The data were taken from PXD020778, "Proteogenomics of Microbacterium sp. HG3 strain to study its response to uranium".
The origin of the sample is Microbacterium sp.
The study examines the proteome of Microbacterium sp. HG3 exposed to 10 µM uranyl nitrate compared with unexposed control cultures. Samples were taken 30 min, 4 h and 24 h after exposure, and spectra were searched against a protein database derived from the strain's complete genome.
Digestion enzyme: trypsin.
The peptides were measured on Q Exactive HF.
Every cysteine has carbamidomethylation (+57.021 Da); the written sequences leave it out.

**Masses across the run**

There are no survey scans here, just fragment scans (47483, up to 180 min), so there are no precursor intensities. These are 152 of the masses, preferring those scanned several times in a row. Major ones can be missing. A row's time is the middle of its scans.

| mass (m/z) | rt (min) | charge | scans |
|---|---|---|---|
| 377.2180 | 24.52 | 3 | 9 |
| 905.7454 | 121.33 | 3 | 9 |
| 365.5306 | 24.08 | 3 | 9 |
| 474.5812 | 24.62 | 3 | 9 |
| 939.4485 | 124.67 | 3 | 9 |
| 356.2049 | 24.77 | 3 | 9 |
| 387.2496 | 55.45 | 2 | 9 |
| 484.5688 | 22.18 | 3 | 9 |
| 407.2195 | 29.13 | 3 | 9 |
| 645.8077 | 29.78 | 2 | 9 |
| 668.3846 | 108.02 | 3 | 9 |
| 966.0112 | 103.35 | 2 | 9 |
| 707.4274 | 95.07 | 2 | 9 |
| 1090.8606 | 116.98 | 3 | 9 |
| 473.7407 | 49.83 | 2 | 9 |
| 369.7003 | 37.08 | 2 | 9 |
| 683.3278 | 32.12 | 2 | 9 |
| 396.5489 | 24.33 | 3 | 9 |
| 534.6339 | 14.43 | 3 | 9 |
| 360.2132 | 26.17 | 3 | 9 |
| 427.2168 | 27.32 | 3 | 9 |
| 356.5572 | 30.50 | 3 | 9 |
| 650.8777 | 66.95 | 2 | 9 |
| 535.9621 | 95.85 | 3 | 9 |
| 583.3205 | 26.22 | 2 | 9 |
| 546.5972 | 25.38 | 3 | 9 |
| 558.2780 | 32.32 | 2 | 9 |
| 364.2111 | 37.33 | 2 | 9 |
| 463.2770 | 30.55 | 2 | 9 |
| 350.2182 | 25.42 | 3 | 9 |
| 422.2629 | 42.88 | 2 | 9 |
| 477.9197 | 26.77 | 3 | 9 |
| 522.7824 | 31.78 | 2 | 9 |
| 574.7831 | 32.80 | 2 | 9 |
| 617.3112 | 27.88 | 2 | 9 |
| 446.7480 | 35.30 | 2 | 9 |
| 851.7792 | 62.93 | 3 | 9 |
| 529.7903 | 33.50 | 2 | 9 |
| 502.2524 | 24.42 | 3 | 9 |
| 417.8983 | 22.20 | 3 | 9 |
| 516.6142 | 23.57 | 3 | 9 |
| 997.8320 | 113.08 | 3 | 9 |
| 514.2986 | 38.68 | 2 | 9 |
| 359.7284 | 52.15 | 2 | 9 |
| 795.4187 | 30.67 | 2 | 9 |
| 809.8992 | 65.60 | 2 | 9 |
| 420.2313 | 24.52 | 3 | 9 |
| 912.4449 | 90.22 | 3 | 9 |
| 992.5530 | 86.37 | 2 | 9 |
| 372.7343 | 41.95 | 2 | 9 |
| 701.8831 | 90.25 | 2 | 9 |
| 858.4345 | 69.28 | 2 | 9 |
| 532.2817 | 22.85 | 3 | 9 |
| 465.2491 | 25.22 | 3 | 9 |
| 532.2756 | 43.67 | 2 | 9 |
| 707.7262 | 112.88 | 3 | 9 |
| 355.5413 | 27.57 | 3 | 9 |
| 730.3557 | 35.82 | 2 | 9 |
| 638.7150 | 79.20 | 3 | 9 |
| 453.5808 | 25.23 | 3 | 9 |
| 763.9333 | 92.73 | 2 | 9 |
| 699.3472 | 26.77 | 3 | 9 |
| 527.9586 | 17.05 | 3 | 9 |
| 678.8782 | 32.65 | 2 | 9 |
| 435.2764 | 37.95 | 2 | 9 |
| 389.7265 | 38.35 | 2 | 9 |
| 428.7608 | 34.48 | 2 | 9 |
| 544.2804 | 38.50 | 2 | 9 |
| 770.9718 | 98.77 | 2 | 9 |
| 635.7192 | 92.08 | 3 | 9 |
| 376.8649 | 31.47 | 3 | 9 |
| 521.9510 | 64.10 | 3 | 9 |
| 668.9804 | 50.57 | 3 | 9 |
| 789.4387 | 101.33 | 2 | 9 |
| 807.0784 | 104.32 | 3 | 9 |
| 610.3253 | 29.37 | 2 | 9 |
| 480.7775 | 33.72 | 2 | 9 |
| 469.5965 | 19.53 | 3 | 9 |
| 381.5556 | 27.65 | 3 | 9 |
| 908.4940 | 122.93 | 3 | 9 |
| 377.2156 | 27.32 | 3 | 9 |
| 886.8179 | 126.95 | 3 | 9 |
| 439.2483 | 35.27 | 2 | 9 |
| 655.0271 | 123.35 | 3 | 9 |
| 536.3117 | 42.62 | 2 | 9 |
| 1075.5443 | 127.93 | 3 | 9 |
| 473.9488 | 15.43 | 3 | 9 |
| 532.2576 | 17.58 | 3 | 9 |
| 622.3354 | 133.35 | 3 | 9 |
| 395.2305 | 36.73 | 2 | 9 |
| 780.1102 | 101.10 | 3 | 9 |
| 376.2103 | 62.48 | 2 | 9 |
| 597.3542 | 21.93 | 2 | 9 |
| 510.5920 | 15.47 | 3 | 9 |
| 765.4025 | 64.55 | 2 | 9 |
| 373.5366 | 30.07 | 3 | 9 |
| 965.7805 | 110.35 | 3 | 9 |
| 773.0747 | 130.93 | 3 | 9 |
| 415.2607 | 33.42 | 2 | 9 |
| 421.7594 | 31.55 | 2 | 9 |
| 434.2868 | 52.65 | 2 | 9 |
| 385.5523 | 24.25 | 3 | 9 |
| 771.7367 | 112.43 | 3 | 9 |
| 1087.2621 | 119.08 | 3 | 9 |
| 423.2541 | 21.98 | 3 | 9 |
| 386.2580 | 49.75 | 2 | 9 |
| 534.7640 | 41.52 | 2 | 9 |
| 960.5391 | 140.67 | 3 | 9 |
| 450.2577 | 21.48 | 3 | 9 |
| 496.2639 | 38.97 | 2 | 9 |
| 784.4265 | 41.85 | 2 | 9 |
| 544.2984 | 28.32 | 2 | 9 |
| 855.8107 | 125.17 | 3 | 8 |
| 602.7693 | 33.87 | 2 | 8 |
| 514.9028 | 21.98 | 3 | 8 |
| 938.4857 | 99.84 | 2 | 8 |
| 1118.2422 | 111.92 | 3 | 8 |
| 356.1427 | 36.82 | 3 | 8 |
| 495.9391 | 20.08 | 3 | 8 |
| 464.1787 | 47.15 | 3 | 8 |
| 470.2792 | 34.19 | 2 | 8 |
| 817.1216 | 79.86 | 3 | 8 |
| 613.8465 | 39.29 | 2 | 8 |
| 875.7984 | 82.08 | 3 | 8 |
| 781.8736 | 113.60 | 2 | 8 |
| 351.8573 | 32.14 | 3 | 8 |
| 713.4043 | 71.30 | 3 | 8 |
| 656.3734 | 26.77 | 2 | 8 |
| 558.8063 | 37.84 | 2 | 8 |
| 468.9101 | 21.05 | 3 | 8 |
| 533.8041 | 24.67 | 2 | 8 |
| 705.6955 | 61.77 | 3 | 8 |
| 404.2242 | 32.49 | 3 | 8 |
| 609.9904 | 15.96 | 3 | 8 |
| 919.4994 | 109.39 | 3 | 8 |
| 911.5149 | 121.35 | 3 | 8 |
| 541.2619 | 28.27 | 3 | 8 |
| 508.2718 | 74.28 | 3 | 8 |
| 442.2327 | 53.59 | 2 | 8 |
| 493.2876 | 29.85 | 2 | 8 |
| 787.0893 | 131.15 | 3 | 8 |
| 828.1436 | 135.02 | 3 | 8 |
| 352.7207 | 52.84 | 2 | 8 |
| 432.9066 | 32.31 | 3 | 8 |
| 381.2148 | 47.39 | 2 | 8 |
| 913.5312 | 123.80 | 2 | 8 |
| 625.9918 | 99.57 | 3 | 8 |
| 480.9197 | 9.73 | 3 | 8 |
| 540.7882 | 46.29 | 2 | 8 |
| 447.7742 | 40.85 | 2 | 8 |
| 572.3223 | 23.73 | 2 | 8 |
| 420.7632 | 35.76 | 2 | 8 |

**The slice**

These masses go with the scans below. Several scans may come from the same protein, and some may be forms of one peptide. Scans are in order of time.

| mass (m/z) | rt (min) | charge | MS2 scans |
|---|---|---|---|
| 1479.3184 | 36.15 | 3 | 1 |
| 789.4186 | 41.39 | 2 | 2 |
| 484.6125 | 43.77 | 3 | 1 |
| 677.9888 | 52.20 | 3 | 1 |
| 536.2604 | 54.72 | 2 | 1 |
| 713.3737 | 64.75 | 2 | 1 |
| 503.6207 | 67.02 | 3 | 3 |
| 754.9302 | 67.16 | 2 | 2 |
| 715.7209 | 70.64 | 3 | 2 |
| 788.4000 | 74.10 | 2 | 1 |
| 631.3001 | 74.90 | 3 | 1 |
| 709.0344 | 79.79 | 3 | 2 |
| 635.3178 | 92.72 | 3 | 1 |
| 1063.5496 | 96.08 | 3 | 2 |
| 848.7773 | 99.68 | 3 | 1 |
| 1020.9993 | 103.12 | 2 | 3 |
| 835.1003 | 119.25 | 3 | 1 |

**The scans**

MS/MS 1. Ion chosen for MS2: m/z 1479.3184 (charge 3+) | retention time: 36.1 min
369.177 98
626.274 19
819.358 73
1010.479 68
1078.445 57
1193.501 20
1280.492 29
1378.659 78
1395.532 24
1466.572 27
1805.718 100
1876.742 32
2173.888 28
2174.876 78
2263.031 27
Possible sequences: no reliable match

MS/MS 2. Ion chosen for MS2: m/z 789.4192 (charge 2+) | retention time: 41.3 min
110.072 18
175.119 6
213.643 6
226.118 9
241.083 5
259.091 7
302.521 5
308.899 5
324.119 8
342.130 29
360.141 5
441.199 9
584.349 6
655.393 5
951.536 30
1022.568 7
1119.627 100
Possible sequences:
  EETVPAPQAAPAGLAR: 99%
Ion assignments:
175.119  y1
226.118  int. PQ
241.083  b2-H2O
259.091  b2
342.130  b3-H2O
360.141  b3
441.199  b4-H2O
584.349  y6
655.393  y7
951.536  y10
1022.568  y11
1119.627  y12

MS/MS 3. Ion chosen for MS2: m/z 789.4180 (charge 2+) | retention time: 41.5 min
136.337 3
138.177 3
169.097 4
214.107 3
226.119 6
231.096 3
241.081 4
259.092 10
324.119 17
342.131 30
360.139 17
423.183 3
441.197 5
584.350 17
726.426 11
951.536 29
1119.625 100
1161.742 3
The same precursor as scan 2 and at about the same time. Shared peaks include scan 2's b2, b3, y6, y10 and y12.
Possible sequences:
  EETVPAPQAAPAGLAR: 90%
Ion assignments:
169.097  int. PA
226.119  int. PQ
231.096  a2
241.081  b2-H2O
259.092  b2
342.131  b3-H2O
360.139  b3
441.197  b4-H2O
584.350  y6
726.426  y8
951.536  y10
1119.625  y12

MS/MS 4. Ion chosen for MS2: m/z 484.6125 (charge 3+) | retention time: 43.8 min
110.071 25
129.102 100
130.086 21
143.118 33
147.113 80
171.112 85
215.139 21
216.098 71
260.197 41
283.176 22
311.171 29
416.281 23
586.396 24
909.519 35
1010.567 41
Possible sequences:
  LGGTLTGEHGIGVLK: 99%
Protein: FAD-linked oxidase (MTE01_02450, A0A4Y3QJD0, Microbacterium testaceum)
Ion assignments:
110.071  Imm-H
129.102  y1-H2O
130.086  y1-NH3
143.118  a2
147.113  y1
171.112  b2
215.139  int. TL
216.098  int. GGT
260.197  y2
311.171  b4-H2O
416.281  y4
586.396  y6
909.519  y9
1010.567  y10

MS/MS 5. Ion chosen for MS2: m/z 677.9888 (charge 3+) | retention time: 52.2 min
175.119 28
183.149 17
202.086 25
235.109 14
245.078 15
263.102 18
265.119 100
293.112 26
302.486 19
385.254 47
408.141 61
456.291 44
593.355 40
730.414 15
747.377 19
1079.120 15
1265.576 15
Possible sequences:
  YEDFIVEDYQHHAPIR: 90%
Ion assignments:
175.119  y1
235.109  int. DF-CO
245.078  int. ED
263.102  int. DF
265.119  a2
293.112  b2
385.254  y3
408.141  b3
456.291  y4
593.355  y5
730.414  y6

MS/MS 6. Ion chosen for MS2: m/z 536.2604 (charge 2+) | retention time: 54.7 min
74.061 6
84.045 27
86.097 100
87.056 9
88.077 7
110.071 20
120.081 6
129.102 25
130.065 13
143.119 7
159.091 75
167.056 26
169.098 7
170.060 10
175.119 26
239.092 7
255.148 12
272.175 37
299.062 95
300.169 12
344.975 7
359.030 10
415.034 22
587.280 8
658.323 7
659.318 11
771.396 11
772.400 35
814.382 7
Possible sequences: unassigned

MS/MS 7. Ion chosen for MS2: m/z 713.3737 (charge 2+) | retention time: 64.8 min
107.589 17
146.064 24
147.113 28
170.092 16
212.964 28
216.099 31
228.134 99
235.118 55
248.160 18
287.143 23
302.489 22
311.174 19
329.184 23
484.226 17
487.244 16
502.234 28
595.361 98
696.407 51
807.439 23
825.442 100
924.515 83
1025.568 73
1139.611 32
Possible sequences:
  [Acetyl]-MLNTVETPHLTK: 99%
Ion assignments:
146.064  a1
147.113  y1
216.099  int. NT
228.134  int. LN
235.118  int. PH
248.160  y2
287.143  b2
311.174  int. LNT-H2O
329.184  int. LNT
484.226  b4-H2O
502.234  b4
595.361  y5
696.407  y6
807.439  y7-H2O
825.442  y7
924.515  y8
1025.568  y9
1139.611  y10

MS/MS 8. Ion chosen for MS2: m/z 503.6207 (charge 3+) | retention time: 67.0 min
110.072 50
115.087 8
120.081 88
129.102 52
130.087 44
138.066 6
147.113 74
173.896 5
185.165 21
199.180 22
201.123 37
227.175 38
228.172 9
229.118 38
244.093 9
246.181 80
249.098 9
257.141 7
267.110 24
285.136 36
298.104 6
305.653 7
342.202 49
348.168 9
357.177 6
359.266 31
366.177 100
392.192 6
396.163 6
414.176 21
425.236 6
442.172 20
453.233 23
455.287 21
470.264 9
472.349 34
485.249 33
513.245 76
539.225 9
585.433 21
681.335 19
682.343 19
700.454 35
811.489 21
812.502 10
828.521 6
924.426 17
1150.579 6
Possible sequences:
  VEHFPAQDLLIVK: 99%
Protein: Ribosome maturation factor RimM (rimM, A0ACD4B1K8, Microbacterium maritypicum)
Ion assignments:
110.072  Imm-H
120.081  Imm-F
129.102  y1-H2O
130.087  y1-NH3
147.113  y1
199.180  int. LL-CO
201.123  a2
227.175  int. LL
228.172  y2-H2O
229.118  b2
244.093  int. QD
246.181  y2
249.098  int. EH-H2O
257.141  int. HF-CO
267.110  int. EH
285.136  int. HF
305.653  b5(2+)
342.202  int. DLL
348.168  b3-H2O
357.177  int. QDL
359.266  y3
366.177  b3
396.163  int. EHF-H2O
414.176  int. EHF
455.287  int. DLLI
470.264  int. QDLL
472.349  y4
485.249  a4
513.245  b4
585.433  y5
681.335  b6
700.454  y6
811.489  y7-NH3
828.521  y7
924.426  b8
1150.579  b10

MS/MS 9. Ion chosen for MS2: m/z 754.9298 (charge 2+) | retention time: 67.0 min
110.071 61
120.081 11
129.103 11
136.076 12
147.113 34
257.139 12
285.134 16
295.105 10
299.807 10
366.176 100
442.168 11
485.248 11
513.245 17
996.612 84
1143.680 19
The same neutral mass as scan 8, at another charge and at about the same time. The peaks in common include scan 8's b3, b4 and y1.
Possible sequences:
  VEHFPAQDLLIVK: 90%
Protein: Ribosome maturation factor RimM (rimM, A0ACD4B1K8, Microbacterium maritypicum)
Ion assignments:
110.071  Imm-H
120.081  Imm-F
129.103  y1-H2O
147.113  y1
257.139  int. HF-CO
285.134  int. HF
366.176  b3
485.248  a4
513.245  b4
996.612  y9
1143.680  y10

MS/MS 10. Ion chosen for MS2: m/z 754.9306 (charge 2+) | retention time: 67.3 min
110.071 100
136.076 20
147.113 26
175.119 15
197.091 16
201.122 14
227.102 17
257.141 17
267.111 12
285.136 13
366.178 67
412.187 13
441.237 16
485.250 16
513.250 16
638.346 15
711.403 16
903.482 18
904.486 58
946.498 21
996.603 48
The same precursor as scan 9 and at about the same time. Recurring here: that scan's b3, b4, y1 and y9.
Possible sequences:
  VEHFPAQDLLIVK: 90%
Protein: Ribosome maturation factor RimM (rimM, A0ACD4B1K8, Microbacterium maritypicum)
Ion assignments:
110.071  Imm-H
147.113  y1
201.122  a2
257.141  int. HF-CO
267.111  int. EH
285.136  int. HF
366.178  b3
485.250  a4
513.250  b4
638.346  int. PAQDLL
996.603  y9

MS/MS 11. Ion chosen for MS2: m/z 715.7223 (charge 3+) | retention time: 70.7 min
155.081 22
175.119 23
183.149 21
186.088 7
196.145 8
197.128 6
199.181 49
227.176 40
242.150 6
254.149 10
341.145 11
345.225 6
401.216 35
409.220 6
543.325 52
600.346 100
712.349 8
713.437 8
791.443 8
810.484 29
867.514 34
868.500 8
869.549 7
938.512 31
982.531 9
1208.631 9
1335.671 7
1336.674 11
Possible sequences:
  ILIADHQFPGADGPLGPTAVR: 99%
Ion assignments:
155.081  int. PG
175.119  y1
199.181  a2
227.176  b2
341.145  int. PGAD
345.225  y3
543.325  y5
600.346  y6
713.437  y7
791.443  b7
810.484  y8
867.514  y9
938.512  b8
982.531  y10
1335.671  b13
1336.674  b13 13C

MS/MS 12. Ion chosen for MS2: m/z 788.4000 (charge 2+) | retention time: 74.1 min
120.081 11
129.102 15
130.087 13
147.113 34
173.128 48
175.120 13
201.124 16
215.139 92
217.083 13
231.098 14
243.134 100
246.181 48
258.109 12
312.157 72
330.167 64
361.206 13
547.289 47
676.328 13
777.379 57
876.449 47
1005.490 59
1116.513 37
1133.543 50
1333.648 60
Possible sequences:
  IESIQEVTEWDVK: 99%
Ion assignments:
129.102  y1-H2O
130.087  y1-NH3
147.113  y1
173.128  int. SI-CO
201.124  int. SI
215.139  a2
217.083  int. ES
231.098  int. TE
243.134  b2
246.181  y2
258.109  int. QE
312.157  b3-H2O
330.167  b3
361.206  y3
547.289  y4
676.328  y5
777.379  y6
876.449  y7
1005.490  y8
1116.513  y9-NH3
1133.543  y9
1333.648  y11

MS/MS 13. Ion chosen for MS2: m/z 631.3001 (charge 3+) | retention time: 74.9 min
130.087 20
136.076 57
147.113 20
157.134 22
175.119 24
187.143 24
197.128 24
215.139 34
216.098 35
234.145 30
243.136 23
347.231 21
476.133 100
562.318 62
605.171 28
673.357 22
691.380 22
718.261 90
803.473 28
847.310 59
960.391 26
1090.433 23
Possible sequences: unassigned

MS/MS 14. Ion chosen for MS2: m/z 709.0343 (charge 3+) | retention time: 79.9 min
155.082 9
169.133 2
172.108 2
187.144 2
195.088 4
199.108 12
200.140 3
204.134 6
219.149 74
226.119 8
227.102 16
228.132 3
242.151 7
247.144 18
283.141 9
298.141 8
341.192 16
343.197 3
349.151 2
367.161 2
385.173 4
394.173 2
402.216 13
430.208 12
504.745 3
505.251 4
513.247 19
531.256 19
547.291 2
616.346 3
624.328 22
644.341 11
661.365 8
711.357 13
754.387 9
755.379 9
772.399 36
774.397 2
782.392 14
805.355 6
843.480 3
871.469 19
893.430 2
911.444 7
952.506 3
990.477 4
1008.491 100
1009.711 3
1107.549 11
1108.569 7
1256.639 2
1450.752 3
Possible sequences:
  FVPGAGFTLQVPEASPWHGK: 90%
Protein: Ribosome maturation factor RimM (rimM, A0ACD4B1K8, Microbacterium maritypicum)
Ion assignments:
155.082  int. PG
195.088  int. HG
199.108  int. PE-CO
200.140  int. QV-CO
204.134  y2
219.149  a2
226.119  int. PGA
227.102  int. PE
228.132  int. QV
242.151  int. LQ
247.144  b2
283.141  int. PGAG
298.141  int. PEA
341.192  y3
343.197  int. TLQ
385.173  int. PEAS
430.208  int. PGAGF
504.745  y9(2+)
531.256  int. PGAGFT
624.328  y5
711.357  y6
782.392  y7
893.430  y8-H2O
911.444  y8
990.477  y9-H2O
1008.491  y9
1107.549  y10

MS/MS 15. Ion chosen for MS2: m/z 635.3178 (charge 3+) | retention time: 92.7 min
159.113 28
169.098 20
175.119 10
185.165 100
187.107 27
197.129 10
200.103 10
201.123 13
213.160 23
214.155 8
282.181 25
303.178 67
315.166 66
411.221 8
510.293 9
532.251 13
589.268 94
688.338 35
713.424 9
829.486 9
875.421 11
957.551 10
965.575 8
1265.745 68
Possible sequences:
  LDPALETTFDIVGGGDQR: 90%
Ion assignments:
175.119  y1
201.123  a2
282.181  int. PAL
303.178  y2
411.221  int. PALE
510.293  b5
532.251  y5
589.268  y6
688.338  y7

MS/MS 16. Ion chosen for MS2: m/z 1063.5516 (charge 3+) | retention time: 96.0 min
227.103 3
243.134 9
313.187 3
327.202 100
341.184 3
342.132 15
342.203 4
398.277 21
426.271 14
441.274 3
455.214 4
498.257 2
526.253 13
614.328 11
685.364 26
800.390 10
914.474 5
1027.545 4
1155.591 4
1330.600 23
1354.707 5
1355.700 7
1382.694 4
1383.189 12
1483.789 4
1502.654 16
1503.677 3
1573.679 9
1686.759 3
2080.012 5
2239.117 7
Possible sequences:
  IVNVPEDLAPDELTAEKAQELIDAPVAGDR: 60%
Ion assignments:
227.103  int. PE
243.134  int. EL
313.187  int. VNV
327.202  b3
342.132  int. PED
342.203  int. LID
398.277  a4
426.271  b4
455.214  int. PEDL
526.253  int. PEDLA
614.328  y6
685.364  y7
800.390  y8
1155.591  y11
1354.707  y13
1355.700  y13 13C

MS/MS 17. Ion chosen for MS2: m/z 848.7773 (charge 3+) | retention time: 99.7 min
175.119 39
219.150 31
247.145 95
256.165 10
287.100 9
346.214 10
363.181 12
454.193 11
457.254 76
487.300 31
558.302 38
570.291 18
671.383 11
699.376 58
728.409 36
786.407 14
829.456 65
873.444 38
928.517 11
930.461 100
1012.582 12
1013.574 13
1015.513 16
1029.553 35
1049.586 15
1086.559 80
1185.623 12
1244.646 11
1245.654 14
Possible sequences:
  GDNIAVFGPAASSISQTVTGLTPGQR: 90%
Ion assignments:
175.119  y1
287.100  b3
454.193  b5-NH3
457.254  y4
558.302  y5
570.291  b6
671.383  y6
728.409  y7
829.456  y8
928.517  y9
Apparently also in the isolation window: VFVPEVTSSPFAVVGVGSSPDAAAVR [z=3] - b2 247.145, b3 346.214, y5 487.300, y9 873.444, y12 1086.559, y13 1185.623

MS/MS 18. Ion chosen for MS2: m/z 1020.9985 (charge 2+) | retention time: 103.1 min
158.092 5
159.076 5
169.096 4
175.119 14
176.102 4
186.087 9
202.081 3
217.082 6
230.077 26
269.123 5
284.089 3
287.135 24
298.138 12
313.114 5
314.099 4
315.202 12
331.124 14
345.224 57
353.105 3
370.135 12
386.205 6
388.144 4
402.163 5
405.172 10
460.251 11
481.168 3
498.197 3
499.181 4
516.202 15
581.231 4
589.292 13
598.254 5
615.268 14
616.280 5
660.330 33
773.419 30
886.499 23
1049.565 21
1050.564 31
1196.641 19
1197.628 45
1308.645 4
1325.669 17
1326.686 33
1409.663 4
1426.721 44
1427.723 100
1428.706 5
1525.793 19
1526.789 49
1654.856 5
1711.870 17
Possible sequences:
  NDTGQVTEFYLLAEDGLR: 99%
Ion assignments:
158.092  y1-NH3
159.076  int. TG
175.119  y1
186.087  int. GQ
202.081  a2
217.082  int. DT
230.077  b2
269.123  int. TGQ-H2O
287.135  int. TGQ
313.114  b3-H2O
314.099  b3-NH3
331.124  b3
345.224  y3
370.135  b4-H2O
386.205  int. TGQV
388.144  b4
402.163  int. DTGQ
460.251  y4
498.197  b5-H2O
499.181  b5-NH3
516.202  b5
589.292  y5
598.254  b6-NH3
615.268  b6
660.330  y6
773.419  y7
886.499  y8
1049.565  y9
1196.641  y10
1308.645  y11-NH3
1325.669  y11
1426.721  y12
1525.793  y13

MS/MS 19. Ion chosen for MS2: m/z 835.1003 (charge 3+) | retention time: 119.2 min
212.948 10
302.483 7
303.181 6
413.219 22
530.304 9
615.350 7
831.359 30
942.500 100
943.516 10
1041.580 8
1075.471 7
Possible sequences:
  AGENEVM[Oxidation]VPFVSAIVPTVDVQAGR selected as M+2: 60%
Protein: Ribosome maturation factor RimM (rimM, A0ACD4B1K8, Microbacterium maritypicum), if the peptide is right
Ion assignments:
303.181  y3
530.304  y5
615.350  int. PFVSAI
942.500  y9
1041.580  y10

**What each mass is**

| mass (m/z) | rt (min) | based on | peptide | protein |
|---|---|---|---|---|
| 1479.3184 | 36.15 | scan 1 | unlabelled | - |
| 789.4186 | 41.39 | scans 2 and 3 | EETVPAPQAAPAGLAR | - |
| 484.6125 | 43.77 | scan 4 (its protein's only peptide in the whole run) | LGGTLTGEHGIGVLK | FAD-linked oxidase (A0A4Y3QJD0) (rests on one peptide) |
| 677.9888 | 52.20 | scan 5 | YEDFIVEDYQHHAPIR | - |
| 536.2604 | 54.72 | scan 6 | unlabelled | - |
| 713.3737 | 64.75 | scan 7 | [Acetyl]-MLNTVETPHLTK | - |
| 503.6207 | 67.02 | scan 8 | VEHFPAQDLLIVK | rimM |
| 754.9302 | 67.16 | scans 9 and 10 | VEHFPAQDLLIVK | rimM |
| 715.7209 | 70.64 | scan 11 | ILIADHQFPGADGPLGPTAVR | - |
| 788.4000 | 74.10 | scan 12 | IESIQEVTEWDVK | - |
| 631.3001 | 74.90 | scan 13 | unlabelled | - |
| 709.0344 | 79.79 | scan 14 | FVPGAGFTLQVPEASPWHGK | rimM |
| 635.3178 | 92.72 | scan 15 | LDPALETTFDIVGGGDQR | - |
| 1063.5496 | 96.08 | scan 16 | IVNVPEDLAPDELTAEKAQELIDAPVAGDR (uncertain) | - |
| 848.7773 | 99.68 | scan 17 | GDNIAVFGPAASSISQTVTGLTPGQR | - |
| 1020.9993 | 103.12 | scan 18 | NDTGQVTEFYLLAEDGLR | - |
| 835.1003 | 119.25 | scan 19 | AGENEVM[Oxidation]VPFVSAIVPTVDVQAGR selected as M+2 (uncertain) | rimM, if the peptide is right |

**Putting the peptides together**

- Scans 8, 9, 10 and 14: 2 peptides of Ribosome maturation factor RimM (rimM, A0ACD4B1K8, Microbacterium maritypicum). These scans cover residues 47-66 and 138-150 of its 205 residues. Scan 19 may belong here too.